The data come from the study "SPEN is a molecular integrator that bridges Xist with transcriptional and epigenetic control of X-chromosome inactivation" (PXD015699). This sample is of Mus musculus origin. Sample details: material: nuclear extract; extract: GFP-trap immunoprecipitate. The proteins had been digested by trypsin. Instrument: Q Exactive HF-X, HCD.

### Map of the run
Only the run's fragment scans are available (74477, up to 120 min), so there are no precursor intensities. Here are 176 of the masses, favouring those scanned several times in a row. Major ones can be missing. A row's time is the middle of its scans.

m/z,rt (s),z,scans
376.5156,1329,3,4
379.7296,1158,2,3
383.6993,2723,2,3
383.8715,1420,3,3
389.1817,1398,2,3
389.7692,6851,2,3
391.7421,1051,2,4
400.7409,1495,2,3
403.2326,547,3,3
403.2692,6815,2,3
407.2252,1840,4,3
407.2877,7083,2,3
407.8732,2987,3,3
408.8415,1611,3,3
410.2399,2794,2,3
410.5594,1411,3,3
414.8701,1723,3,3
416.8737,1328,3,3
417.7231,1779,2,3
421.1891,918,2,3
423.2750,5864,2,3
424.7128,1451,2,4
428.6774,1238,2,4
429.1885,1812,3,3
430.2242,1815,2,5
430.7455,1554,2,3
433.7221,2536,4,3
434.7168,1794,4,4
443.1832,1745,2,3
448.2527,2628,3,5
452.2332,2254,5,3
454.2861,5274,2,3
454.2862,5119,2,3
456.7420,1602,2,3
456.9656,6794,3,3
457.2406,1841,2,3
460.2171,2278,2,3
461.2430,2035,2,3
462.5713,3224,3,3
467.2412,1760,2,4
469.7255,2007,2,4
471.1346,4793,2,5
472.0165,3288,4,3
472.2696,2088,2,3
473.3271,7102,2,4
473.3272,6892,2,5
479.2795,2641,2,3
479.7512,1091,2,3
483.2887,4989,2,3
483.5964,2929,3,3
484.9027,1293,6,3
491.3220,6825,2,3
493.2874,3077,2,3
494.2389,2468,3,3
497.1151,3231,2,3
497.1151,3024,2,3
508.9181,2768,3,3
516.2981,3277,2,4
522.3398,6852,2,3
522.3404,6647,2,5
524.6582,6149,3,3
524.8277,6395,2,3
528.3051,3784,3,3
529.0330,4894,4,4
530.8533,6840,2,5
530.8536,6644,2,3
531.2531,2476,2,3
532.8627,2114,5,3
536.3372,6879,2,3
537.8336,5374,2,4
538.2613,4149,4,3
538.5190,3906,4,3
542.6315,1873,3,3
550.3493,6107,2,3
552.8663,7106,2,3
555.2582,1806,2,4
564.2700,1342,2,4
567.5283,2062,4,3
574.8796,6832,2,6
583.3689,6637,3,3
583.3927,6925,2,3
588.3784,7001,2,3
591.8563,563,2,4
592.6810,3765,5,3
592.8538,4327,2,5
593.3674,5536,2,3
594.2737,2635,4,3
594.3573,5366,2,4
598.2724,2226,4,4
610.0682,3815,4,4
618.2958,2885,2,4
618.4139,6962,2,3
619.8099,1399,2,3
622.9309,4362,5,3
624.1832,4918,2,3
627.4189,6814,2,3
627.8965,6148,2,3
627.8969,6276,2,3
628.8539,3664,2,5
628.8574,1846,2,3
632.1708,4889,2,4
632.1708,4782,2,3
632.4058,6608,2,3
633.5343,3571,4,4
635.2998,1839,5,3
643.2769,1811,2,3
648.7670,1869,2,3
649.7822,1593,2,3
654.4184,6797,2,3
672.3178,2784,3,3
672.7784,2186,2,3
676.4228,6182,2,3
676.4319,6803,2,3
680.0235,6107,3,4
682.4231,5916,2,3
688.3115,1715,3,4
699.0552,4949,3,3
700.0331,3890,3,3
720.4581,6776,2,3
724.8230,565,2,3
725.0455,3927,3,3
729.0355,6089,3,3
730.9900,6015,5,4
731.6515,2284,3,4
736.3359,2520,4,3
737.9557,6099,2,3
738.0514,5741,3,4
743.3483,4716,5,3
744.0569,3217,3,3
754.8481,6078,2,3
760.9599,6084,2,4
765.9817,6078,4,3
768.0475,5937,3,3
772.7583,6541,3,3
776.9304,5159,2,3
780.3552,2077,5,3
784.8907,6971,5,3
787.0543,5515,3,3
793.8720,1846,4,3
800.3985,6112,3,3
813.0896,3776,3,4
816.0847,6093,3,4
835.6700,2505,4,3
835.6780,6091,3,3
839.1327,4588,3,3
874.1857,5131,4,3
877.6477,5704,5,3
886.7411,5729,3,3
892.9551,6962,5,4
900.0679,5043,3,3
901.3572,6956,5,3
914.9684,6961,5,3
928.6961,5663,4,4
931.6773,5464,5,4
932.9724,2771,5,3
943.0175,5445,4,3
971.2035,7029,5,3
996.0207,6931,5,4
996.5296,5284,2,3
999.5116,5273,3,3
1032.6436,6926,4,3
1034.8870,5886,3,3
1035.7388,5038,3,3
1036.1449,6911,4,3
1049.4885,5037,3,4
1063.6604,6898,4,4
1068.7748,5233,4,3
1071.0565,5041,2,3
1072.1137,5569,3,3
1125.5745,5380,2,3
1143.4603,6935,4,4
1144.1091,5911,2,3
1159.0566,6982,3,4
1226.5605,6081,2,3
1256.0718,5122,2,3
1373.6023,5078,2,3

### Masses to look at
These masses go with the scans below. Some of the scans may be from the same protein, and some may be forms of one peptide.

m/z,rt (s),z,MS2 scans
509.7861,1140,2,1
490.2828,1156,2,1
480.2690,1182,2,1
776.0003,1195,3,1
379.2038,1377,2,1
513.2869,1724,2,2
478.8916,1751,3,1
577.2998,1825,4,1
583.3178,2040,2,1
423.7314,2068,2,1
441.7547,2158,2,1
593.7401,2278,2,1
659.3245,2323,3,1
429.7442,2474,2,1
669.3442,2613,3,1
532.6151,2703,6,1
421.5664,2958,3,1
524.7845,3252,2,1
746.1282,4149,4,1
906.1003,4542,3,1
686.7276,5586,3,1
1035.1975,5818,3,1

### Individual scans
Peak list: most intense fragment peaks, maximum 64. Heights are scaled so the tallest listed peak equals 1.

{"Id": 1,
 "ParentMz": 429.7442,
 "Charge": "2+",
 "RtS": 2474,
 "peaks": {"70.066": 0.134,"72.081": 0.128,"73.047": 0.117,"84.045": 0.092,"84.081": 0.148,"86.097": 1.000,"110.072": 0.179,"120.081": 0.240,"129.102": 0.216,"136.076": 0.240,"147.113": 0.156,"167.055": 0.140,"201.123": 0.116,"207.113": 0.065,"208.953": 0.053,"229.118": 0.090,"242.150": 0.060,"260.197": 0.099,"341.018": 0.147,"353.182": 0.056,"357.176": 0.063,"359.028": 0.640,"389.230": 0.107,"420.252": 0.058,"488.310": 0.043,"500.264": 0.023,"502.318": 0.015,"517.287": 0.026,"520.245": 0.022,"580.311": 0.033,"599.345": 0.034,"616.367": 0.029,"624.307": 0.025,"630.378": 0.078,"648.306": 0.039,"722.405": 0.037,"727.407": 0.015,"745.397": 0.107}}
Top hit: LDLQYAK[+8.0142]
Posterior probability: 70%
What each peak is: 389.23 y3; 517.29 y4; 630.38 y5; 745.40 y6; 229.12 b2; 500.26 y4-NH3; 201.12 a2; 357.18 int DLQ; 520.25 int DLQY; 84.05 immonium Q-NH3; 86.10 immonium L/I; 136.08 immonium Y

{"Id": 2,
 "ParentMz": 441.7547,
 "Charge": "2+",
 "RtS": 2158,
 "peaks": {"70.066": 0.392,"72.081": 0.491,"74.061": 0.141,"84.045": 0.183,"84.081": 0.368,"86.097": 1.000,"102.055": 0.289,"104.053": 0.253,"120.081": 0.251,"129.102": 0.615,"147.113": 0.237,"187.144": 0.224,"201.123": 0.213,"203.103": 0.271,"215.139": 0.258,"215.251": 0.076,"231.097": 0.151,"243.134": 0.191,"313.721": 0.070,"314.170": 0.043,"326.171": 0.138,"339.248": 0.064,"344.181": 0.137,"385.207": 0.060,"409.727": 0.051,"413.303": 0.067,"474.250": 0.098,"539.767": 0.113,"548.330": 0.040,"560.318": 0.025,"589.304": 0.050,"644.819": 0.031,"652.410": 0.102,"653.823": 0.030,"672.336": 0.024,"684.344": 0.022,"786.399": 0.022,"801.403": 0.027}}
Top hit: unidentified

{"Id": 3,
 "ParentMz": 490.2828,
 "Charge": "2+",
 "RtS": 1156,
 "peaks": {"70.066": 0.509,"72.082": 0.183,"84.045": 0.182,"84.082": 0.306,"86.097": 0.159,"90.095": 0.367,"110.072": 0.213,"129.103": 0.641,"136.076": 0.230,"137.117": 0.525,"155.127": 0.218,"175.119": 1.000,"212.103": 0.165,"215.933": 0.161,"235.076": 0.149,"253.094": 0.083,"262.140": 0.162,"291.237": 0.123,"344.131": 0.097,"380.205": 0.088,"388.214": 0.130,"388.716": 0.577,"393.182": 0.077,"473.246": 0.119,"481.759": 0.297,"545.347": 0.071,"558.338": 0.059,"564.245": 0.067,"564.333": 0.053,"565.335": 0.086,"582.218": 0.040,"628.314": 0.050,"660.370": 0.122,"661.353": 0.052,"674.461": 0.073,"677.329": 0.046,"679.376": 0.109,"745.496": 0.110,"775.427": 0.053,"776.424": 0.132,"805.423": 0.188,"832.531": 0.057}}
Top hit: M[+15.9949]SAAQALK[+8.0142]K[+8.0142]
Posterior probability: 80%
What each peak is: 155.13 y1; 291.24 y2; 674.46 y6; 745.50 y7; 832.53 y8; 235.08 b2; 137.12 y1-H2O; 84.05 immonium Q-NH3; 86.10 immonium L/I

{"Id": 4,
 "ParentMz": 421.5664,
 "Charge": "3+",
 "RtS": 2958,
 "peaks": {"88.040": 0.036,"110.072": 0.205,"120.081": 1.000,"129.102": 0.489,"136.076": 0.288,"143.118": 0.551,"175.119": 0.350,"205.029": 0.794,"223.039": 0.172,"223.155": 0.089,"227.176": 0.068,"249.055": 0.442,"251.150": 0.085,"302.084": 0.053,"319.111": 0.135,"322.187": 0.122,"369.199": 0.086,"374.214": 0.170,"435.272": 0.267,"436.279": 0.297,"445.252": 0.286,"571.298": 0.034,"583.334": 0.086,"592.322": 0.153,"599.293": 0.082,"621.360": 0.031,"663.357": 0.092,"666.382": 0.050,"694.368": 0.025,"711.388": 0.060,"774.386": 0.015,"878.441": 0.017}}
Top hit: LLSASQAFAAQR
Posterior probability: 99%
What each peak is: 175.12 y1; 374.21 y3; 445.25 y4; 592.32 y5; 663.36 y6; 878.44 y8; 227.18 b2; 774.39 y7-NH3; 120.08 immonium F
Further peaks fit a co-eluting peptide: HIANYISGIQTIGHR, 4+, precursor 420.73. Ions: 251.15 b2; 322.19 b3; 369.20 y3; 583.33 y5; 599.29 b5; 711.39 y6

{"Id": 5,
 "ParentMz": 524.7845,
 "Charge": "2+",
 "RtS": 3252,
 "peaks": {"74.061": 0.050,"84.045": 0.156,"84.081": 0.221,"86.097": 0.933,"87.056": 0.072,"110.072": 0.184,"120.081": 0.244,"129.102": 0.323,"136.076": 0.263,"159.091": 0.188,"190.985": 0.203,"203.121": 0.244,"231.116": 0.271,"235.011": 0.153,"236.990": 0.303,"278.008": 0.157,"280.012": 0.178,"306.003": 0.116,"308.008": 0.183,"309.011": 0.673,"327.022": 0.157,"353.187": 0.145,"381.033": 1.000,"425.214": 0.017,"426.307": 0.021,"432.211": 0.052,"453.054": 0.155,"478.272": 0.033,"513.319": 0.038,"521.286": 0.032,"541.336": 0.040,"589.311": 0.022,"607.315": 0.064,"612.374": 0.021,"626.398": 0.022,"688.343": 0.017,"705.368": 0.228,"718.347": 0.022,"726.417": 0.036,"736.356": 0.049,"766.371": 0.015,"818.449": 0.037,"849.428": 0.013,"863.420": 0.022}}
Top hit: VMLPSGAAFR
Posterior probability: 90%
What each peak is: 521.29 y5; 705.37 y7; 353.19 y7^2; 818.45 y8; 231.12 b2; 688.34 y7-NH3; 203.12 a2; 86.10 immonium L/I; 120.08 immonium F
Further peaks fit a co-eluting peptide: KLLADANLEEVTMK, 3+, precursor 525.62. Ions: 426.31 b4; 478.27 y4; 541.34 b5; 607.32 y5; 612.37 b6; 726.42 b7; 736.36 y6

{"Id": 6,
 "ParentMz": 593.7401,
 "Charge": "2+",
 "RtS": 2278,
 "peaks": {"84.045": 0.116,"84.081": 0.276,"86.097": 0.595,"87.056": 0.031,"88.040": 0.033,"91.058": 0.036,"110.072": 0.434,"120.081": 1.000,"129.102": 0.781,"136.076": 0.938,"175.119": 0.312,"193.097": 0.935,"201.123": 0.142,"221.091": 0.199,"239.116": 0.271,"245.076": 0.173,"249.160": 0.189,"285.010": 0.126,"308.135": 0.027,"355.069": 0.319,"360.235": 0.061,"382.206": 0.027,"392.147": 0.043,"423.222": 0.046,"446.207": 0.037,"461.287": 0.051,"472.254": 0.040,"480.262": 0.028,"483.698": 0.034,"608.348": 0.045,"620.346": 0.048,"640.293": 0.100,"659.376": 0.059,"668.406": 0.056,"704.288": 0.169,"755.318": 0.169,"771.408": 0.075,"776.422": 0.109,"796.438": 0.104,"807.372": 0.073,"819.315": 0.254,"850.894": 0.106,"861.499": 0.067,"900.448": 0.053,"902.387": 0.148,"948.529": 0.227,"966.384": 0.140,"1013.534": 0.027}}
Top hit: GYFDEEM[+15.9949]NR[+10.0083]
Posterior probability: 35%
What each peak is: 446.21 y3; 704.29 y5; 819.32 y6; 966.38 y7; 483.70 y7^2; 221.09 b2; 382.21 y3-CH4SO; 640.29 y5-CH4SO; 755.32 y6-CH4SO; 902.39 y7-CH4SO; 193.10 a2; 392.15 int FDE; 84.05 immonium E-H2O; 87.06 immonium N; 88.04 immonium D; 120.08 immonium F; 136.08 immonium Y

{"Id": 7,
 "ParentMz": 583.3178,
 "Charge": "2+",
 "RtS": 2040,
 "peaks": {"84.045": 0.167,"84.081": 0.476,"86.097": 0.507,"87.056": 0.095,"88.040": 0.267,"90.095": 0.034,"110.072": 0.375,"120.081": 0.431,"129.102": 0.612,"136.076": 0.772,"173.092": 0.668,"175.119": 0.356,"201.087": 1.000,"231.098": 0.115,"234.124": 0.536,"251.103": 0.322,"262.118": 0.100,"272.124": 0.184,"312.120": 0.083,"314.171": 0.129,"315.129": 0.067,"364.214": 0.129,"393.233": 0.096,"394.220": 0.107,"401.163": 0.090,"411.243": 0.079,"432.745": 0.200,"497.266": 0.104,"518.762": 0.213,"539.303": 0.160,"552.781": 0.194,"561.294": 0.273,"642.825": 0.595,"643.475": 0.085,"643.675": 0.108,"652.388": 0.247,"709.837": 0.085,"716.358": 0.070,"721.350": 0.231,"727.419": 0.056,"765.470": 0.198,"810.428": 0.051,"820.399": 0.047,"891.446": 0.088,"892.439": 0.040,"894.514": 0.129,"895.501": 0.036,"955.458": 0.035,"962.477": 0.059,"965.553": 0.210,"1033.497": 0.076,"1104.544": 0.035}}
Top hit: AEAELLQQQK[+8.0142]
Posterior probability: 99%
What each peak is: 411.24 y3; 539.30 y4; 652.39 y5; 765.47 y6; 894.51 y7; 965.55 y8; 201.09 b2; 272.12 b3; 401.16 b4; 393.23 y3-H2O; 394.22 y3-NH3; 173.09 a2; 314.17 int AEL; 84.05 immonium E-H2O; 86.10 immonium L/I

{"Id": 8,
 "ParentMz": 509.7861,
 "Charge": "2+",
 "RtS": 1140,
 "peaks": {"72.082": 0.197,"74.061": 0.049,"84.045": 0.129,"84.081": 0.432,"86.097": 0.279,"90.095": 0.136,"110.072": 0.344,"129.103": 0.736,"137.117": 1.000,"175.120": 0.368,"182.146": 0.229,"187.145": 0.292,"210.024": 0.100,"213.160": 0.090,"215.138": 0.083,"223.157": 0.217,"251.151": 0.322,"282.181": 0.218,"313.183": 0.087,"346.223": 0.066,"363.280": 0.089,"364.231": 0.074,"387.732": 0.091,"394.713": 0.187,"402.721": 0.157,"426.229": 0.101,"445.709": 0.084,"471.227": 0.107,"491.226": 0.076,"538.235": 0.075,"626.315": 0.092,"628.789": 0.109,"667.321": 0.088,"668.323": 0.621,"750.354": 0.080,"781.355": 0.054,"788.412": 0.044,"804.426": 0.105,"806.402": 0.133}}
Top hit: TLK[+8.0142]PEEQR[+10.0083]
Posterior probability: 35%
What each peak is: 313.18 y2; 668.32 y5; 804.43 y6; 402.72 y6^2; 215.14 b2; 74.06 a1; 187.15 a2; 84.05 immonium E-H2O; 86.10 immonium L/I

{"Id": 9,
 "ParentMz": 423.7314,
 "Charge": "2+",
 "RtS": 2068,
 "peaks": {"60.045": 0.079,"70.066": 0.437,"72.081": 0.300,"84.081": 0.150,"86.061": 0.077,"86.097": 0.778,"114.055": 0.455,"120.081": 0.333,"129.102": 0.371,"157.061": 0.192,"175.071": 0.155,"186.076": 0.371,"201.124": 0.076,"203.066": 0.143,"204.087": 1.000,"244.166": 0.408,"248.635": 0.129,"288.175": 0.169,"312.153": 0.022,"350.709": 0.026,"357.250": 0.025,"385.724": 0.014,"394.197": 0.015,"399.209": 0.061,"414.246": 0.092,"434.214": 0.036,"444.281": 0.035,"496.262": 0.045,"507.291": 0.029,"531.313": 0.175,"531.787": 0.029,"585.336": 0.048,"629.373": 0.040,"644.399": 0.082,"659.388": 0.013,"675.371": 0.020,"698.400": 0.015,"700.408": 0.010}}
Top hit: SDISSLPK
Posterior probability: 99%
What each peak is: 244.17 y2; 357.25 y3; 444.28 y4; 531.31 y5; 644.40 y6; 203.07 b2; 129.10 y1-H2O; 60.05 a1; 175.07 a2; 70.07 immonium P; 84.08 immonium K-NH3; 86.10 immonium L/I

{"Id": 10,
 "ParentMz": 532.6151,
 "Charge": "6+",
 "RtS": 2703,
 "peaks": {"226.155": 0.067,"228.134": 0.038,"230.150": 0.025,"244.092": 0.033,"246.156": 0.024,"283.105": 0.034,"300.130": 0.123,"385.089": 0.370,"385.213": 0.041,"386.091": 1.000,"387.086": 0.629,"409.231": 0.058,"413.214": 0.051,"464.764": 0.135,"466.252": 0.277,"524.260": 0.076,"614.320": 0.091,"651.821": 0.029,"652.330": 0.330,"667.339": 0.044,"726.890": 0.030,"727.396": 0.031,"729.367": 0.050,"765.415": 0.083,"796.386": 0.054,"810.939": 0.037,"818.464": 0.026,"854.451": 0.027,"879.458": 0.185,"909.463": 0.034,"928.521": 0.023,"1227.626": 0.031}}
Top hit: INEWLTKSPDGNKSPAPKPSDLRPGDVSGK
Posterior probability: 60%
What each peak is: 928.52 y9; 464.76 y9^2; 1227.63 y12; 614.32 y12^2; 726.89 y14^2; 810.94 y16^2; 854.45 y17^2; 228.13 b2; 909.46 b17-H2O^2; 727.40 y14^2 M+1

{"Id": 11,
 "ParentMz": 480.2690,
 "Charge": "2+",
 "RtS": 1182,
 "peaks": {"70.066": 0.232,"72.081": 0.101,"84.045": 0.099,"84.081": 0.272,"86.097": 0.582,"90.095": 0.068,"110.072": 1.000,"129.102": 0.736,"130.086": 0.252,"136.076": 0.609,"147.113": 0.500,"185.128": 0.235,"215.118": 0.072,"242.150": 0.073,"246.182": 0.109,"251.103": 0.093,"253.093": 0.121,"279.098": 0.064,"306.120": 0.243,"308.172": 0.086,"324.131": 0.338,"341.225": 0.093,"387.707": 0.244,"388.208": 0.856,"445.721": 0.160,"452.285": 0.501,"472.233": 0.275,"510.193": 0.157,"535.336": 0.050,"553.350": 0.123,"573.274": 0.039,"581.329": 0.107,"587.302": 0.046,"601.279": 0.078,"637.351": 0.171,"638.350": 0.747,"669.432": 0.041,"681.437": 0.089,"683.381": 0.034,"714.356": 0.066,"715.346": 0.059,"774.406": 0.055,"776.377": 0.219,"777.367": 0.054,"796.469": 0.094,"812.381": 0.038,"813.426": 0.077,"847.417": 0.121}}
Top hit: YDKGHLVK
Posterior probability: 99%
What each peak is: 147.11 y1; 246.18 y2; 553.35 y5; 681.44 y6; 341.23 y6^2; 796.47 y7; 279.10 b2; 601.28 b5; 714.36 b6; 813.43 b7; 129.10 y1-H2O; 130.09 y1-NH3; 251.10 a2; 308.17 int GHL; 72.08 immonium V; 84.08 immonium K-NH3; 86.10 immonium L/I; 110.07 immonium H; 136.08 immonium Y

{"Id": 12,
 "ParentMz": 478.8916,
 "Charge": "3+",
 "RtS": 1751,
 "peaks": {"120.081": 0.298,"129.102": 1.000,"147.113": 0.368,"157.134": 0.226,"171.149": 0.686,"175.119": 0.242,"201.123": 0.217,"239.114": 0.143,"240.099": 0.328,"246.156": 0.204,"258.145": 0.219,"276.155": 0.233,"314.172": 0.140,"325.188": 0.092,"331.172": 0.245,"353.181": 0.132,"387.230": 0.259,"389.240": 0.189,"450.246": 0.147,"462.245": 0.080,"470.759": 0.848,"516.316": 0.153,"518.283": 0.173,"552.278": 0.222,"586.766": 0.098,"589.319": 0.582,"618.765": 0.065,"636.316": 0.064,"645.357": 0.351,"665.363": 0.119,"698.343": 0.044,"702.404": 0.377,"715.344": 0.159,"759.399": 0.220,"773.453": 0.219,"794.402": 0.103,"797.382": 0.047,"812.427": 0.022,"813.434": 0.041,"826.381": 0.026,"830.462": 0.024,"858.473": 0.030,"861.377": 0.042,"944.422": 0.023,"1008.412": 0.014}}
Top hit: KEEKEEEEQEK
Posterior probability: 90%
What each peak is: 147.11 y1; 276.16 y2; 258.15 b2; 129.10 y1-H2O

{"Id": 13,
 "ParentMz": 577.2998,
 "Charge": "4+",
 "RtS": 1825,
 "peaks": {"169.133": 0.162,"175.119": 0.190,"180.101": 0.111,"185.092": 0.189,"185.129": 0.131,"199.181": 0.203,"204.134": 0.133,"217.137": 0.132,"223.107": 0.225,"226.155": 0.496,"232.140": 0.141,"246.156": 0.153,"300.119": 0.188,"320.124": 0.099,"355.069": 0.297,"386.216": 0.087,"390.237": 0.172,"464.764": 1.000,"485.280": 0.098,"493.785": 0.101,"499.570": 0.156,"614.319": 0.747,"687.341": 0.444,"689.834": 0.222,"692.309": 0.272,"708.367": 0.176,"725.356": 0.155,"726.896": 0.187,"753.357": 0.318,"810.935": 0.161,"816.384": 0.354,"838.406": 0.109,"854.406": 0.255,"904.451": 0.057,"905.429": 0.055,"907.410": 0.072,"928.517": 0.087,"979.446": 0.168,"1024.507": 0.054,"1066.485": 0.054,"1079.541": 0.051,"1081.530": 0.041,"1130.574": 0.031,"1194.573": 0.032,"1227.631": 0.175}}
Top hit: SPDGNKSPAPKPSDLRPGDVSGK
Posterior probability: 90%
What each peak is: 204.13 y2; 390.24 y4; 928.52 y9; 464.76 y9^2; 1130.57 y11; 1227.63 y12; 614.32 y12^2; 726.90 y14^2; 810.94 y16^2; 185.09 b2; 300.12 b3; 854.41 b9; 1079.54 b11; 689.83 b14^2; 226.16 int PK

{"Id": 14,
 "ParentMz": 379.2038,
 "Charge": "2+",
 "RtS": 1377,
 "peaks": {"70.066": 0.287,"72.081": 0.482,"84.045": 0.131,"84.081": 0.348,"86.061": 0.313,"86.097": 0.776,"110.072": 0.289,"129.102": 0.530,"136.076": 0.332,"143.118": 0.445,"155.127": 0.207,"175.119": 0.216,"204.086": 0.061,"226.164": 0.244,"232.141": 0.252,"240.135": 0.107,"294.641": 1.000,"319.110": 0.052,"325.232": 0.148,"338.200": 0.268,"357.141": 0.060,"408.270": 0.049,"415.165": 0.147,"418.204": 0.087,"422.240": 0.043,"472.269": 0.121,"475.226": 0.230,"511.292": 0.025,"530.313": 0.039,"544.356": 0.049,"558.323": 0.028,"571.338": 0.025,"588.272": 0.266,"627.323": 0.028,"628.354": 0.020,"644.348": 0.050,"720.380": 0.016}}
Top hit: EGVM[+15.9949]VAK[+8.0142]
Posterior probability: 95%
What each peak is: 155.13 y1; 226.16 y2; 325.23 y3; 472.27 y4; 571.34 y5; 628.35 y6; 408.27 y4-CH4SO; 415.17 b4-H2O; 72.08 immonium V; 84.05 immonium E-H2O

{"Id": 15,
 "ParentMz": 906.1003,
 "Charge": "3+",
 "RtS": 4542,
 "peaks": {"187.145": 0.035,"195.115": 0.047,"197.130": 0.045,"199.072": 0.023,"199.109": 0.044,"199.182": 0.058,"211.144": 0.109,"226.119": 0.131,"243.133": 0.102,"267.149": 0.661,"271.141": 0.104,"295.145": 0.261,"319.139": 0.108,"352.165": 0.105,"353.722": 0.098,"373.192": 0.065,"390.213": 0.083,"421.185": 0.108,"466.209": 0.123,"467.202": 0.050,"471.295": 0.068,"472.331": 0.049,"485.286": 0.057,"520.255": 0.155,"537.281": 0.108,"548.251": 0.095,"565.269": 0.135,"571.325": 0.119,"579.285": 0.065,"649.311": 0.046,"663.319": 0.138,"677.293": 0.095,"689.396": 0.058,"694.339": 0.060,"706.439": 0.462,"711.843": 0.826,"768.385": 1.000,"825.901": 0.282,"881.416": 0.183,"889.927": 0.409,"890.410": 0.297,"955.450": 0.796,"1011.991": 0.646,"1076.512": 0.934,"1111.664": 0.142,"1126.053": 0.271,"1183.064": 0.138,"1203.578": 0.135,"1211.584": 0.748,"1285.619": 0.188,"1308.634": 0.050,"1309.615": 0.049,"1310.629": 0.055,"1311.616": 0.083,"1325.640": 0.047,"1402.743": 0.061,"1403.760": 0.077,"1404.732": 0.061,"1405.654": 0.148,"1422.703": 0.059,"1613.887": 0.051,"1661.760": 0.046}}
Top hit: FFGNVELMQDLPPASSSYPSMSRR
Posterior probability: 90%
What each peak is: 1325.64 y12; 663.32 y12^2; 711.84 y13^2; 768.39 y14^2; 825.90 y15^2; 889.93 y16^2; 955.45 y17^2; 1011.99 y18^2; 1076.51 y19^2; 1126.05 y20^2; 1183.06 y21^2; 1211.58 y22^2; 295.15 b2; 352.17 b3; 466.21 b4; 1405.65 y13-NH3; 881.42 y16-NH3^2; 548.25 b5-NH3; 677.29 b6-NH3; 267.15 a2; 195.12 int PP; 211.14 int LP; 243.13 int EL; 271.14 int GNV; 319.14 int FGN; 373.19 int LMQ

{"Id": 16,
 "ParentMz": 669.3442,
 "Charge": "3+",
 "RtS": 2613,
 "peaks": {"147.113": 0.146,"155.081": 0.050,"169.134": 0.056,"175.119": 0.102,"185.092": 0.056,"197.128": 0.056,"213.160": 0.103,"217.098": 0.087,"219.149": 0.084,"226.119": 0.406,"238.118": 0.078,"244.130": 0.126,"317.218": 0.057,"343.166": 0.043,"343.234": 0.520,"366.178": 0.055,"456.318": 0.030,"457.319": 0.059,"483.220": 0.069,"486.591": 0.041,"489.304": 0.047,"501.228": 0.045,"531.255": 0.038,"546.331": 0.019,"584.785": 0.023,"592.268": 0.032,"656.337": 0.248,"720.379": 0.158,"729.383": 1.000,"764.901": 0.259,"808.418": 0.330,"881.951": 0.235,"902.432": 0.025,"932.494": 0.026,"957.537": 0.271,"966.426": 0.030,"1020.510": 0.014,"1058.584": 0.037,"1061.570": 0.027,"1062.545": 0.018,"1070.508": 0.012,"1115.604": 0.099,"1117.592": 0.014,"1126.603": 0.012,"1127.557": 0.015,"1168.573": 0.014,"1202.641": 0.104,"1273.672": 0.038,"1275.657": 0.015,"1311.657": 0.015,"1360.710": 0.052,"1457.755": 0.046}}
Top hit: GSVFSAPSASGTPNKETAGLK
Posterior probability: 99%
What each peak is: 147.11 y1; 317.22 y3; 489.30 y5; 957.54 y9; 1058.58 y10; 1115.60 y11; 1202.64 y12; 1273.67 y13; 1360.71 y14; 1457.76 y15; 729.38 y15^2; 764.90 y16^2; 808.42 y17^2; 881.95 y18^2; 244.13 b3; 720.38 y15-H2O^2; 226.12 b3-H2O; 531.26 b6-H2O; 185.09 int PS; 501.23 int PSASGT

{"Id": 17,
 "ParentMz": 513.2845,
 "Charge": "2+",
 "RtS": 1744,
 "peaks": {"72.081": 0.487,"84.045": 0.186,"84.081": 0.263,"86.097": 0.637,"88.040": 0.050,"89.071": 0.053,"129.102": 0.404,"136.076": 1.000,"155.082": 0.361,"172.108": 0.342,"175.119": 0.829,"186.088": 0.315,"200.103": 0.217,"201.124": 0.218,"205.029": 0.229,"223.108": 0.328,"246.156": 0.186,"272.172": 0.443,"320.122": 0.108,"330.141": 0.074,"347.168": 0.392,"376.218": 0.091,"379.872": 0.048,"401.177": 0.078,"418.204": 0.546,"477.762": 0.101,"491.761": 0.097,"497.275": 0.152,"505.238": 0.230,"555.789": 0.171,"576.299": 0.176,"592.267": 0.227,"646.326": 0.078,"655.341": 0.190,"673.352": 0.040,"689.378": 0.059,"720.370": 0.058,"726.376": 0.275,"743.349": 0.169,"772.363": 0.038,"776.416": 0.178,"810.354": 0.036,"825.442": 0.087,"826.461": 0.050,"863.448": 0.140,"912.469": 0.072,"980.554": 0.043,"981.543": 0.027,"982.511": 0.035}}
Top hit: LSVAAQEAAR[+10.0083]
Posterior probability: 65%
What each peak is: 655.34 y6; 726.38 y7; 825.44 y8; 912.47 y9; 201.12 b2; 72.08 immonium V; 84.05 immonium E-H2O; 86.10 immonium L/I

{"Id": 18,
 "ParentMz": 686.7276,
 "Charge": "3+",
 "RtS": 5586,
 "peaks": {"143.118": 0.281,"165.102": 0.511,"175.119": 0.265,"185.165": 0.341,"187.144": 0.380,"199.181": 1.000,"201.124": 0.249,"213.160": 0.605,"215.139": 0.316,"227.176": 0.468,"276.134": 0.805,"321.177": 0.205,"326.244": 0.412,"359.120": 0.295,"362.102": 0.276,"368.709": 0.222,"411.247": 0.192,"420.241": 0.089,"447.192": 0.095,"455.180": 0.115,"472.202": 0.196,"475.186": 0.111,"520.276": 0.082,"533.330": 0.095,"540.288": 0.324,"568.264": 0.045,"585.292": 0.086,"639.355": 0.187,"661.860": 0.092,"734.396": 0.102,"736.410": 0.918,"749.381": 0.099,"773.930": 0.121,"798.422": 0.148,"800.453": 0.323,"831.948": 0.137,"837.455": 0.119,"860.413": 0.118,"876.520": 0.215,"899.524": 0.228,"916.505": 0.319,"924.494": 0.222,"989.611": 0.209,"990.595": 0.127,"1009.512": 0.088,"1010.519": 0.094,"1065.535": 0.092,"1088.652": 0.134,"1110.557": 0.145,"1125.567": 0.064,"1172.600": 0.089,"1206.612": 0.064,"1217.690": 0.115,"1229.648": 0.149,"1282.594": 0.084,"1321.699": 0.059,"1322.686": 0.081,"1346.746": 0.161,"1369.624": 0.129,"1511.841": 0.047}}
Top hit: ILGLDSLEEVLNTKLVSSK
Posterior probability: 99%
What each peak is: 321.18 y3; 420.24 y4; 533.33 y5; 876.52 y8; 989.61 y9; 1088.65 y10; 1217.69 y11; 1346.75 y12; 773.93 y14^2; 916.51 y17^2; 227.18 b2; 199.18 a2
Further peaks fit a co-eluting peptide: FQILNDEIITILDKYLKSGDGESTPVEHVR, 5+, precursor 686.76. Ions: 175.12 y1; 276.13 b2; 411.25 y3; 540.29 y4; 639.36 y5; 736.41 y6; 837.46 y7; 860.41 b7; 924.49 y8; 1110.56 y10; 1282.59 y12

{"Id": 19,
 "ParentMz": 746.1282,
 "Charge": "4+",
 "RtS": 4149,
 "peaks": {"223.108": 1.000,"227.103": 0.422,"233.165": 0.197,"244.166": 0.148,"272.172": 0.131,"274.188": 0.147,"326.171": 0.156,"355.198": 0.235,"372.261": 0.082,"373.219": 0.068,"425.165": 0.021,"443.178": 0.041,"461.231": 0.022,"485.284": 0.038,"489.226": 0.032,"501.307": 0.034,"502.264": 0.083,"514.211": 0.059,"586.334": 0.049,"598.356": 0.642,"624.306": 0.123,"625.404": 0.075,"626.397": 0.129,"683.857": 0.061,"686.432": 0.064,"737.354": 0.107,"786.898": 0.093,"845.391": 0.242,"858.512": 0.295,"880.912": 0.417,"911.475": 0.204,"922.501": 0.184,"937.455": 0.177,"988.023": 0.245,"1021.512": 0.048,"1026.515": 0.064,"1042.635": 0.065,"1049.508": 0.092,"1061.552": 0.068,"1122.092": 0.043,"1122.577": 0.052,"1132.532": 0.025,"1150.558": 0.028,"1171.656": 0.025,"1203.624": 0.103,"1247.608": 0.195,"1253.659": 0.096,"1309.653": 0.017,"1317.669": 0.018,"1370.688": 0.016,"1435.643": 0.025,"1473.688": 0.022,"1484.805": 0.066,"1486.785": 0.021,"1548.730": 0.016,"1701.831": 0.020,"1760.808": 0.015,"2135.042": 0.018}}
Top hit: SYPEVYQERFPTPESEALLFPEKPK
Posterior probability: 99%
What each peak is: 244.17 y2; 372.26 y3; 501.31 y4; 598.36 y5; 373.22 y6^2; 858.51 y7; 1042.64 y9; 586.33 y10^2; 1484.81 y13; 1122.09 y19^2; 1203.62 y20^2; 1317.67 y22^2; 223.11 a2; 326.17 int PEV; 355.20 int PEK; 443.18 int PESE; 502.26 int FPEK

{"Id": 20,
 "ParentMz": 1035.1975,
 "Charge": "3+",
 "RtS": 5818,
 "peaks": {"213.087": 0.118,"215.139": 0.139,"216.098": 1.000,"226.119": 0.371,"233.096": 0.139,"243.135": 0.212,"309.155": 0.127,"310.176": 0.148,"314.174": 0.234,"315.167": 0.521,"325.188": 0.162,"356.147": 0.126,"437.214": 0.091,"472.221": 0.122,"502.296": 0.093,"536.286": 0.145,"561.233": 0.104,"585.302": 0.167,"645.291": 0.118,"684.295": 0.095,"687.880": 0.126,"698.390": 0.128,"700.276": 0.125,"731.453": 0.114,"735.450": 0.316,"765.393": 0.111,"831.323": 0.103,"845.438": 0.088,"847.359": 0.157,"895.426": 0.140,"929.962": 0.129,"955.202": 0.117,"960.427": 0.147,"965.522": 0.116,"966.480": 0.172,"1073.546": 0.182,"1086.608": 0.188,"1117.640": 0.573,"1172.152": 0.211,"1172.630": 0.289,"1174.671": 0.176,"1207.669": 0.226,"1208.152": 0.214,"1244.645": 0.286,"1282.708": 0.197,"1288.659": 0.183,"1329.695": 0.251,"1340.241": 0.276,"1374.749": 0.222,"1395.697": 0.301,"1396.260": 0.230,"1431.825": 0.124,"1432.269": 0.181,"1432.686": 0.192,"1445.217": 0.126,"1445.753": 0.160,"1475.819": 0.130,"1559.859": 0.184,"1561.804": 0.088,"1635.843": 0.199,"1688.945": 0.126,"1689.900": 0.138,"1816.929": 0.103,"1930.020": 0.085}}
Top hit: SQVMDEATALQLQEGLTSIEEVTKNLQK
Posterior probability: 90%
What each peak is: 502.30 y4; 731.45 y6; 1559.86 y14; 1816.93 y16; 1930.02 y17; 965.52 y17^2; 1172.15 y21^2; 1207.67 y22^2; 1329.70 y24^2; 216.10 b2; 315.17 b3; 561.23 b5; 243.14 y4-NH3^2; 536.29 y9-NH3^2

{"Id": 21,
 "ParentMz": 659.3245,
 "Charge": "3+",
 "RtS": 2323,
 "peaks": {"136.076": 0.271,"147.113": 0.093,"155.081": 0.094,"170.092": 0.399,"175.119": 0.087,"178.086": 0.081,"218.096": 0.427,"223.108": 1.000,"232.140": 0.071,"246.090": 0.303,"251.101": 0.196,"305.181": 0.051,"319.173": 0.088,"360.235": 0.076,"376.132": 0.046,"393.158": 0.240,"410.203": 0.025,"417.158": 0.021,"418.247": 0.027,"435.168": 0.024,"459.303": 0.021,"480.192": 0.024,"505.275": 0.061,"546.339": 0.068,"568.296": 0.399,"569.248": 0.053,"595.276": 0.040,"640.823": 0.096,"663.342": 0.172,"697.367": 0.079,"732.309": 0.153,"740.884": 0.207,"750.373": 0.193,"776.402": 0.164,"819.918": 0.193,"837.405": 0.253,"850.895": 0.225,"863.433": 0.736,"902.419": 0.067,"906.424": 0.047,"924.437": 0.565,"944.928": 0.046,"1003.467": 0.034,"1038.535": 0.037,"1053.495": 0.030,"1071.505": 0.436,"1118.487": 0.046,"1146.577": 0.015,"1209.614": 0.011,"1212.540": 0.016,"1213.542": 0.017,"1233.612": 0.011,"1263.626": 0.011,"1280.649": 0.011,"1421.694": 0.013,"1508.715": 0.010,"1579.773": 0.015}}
Top hit: SYSSASLASARDVTSSTSAK
Posterior probability: 90%
What each peak is: 147.11 y1; 305.18 y3; 1209.61 y12; 1280.65 y13; 640.82 y13^2; 697.37 y14^2; 740.88 y15^2; 776.40 y16^2; 819.92 y17^2; 863.43 y18^2; 251.10 b2; 1263.63 y13-NH3; 906.42 b19-H2O^2; 223.11 a2; 136.08 immonium Y
Further peaks fit a co-eluting peptide: NMFSSSGTSVSGR, 2+, precursor 658.80. Ions: 175.12 y1; 232.14 y2; 246.09 b2; 319.17 y3; 393.16 b3; 480.19 b4; 505.28 y5; 663.34 y7; 750.37 y8; 837.41 y9; 924.44 y10; 1071.51 y11

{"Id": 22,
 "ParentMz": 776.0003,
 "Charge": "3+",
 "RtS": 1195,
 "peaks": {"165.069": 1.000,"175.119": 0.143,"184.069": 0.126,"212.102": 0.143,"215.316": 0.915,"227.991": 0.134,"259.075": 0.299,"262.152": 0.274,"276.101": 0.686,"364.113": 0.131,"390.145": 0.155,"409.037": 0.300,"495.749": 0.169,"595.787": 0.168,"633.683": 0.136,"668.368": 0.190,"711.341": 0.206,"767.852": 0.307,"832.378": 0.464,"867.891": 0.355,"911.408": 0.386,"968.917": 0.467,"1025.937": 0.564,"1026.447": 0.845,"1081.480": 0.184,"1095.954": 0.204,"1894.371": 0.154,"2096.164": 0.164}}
Top hit: M[+15.9949]QNDSAENETAEGEEKRESR
Posterior probability: 99%
What each peak is: 175.12 y1; 262.15 y2; 495.75 y8^2; 595.79 y10^2; 767.85 y13^2; 832.38 y14^2; 867.89 y15^2; 911.41 y16^2; 968.92 y17^2; 1025.94 y18^2; 276.10 b2; 390.15 b3; 1081.48 y19-NH3^2; 212.10 b2-CH4SO; 259.08 b2-NH3; 1026.45 y18^2 M+1

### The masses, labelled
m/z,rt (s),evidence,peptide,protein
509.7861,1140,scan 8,TLK[+8.0142]PEEQR[+10.0083] (only a guess),"Plec, if the peptide is right"
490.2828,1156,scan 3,M[+15.9949]SAAQALK[+8.0142]K[+8.0142] (uncertain),"Plec, if the peptide is right"
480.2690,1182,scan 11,YDKGHLVK,UPF0688 protein C1orf174 homolog (Q80WR5)
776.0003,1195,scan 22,M[+15.9949]QNDSAENETAEGEEKRESR,Cald1
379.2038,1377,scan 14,EGVM[+15.9949]VAK[+8.0142],Plec (or a close relative)
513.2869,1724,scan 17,LSVAAQEAAR[+10.0083] (uncertain),"Plec, if the peptide is right"
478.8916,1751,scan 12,KEEKEEEEQEK,Cald1
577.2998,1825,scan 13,SPDGNKSPAPKPSDLRPGDVSGK,Cald1
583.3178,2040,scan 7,AEAELLQQQK[+8.0142],Plec
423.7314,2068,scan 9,SDISSLPK,UPF0688 protein C1orf174 homolog (Q80WR5)
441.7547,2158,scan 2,not assigned,-
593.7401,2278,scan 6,GYFDEEM[+15.9949]NR[+10.0083] (only a guess),"Plec, if the peptide is right"
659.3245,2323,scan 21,SYSSASLASARDVTSSTSAK,UPF0688 protein C1orf174 homolog (Q80WR5)
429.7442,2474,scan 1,LDLQYAK[+8.0142] (uncertain),"Plec, if the peptide is right"
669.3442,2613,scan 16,GSVFSAPSASGTPNKETAGLK,Cald1
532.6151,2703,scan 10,INEWLTKSPDGNKSPAPKPSDLRPGDVSGK (uncertain),"Cald1, if the peptide is right"
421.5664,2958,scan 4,LLSASQAFAAQR,Agpat5
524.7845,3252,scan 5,VMLPSGAAFR,Cxxc5
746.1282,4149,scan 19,SYPEVYQERFPTPESEALLFPEKPK,Depdc1b
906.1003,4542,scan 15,FFGNVELMQDLPPASSSYPSMSRR,UPF0688 protein C1orf174 homolog (Q80WR5)
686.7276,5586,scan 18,ILGLDSLEEVLNTKLVSSK,Depdc1b
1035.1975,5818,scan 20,SQVMDEATALQLQEGLTSIEEVTKNLQK,Plec

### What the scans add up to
- Scans 7, 14 and 20: 3 peptides of Plectin (Plec, Q9QXS1). These scans cover residues 22-28, 2472-2481 and 4044-4071 of its 4691 residues. 1 of the peptides could also come from a close relative. Scans 1, 3, 6, 8 and 17 may belong here too.
- Scans 9, 11, 15 and 21: 4 peptides of UPF0688 protein C1orf174 homolog (Q80WR5). These scans cover residues 20-39, 61-68, 78-85 and 189-212 of its 230 residues.
- Scans 12, 13, 16 and 22: 4 peptides of Caldesmon 1 (Cald1, E9QA16). These scans cover residues 137-156, 185-195, 462-482 and 496-518 of its 536 residues. Scan 10 may belong here too.
- Scans 18 and 19: 2 peptides of DEP domain-containing protein 1B (Depdc1b, Q8BH88). These scans cover residues 197-215 and 480-504 of its 529 residues.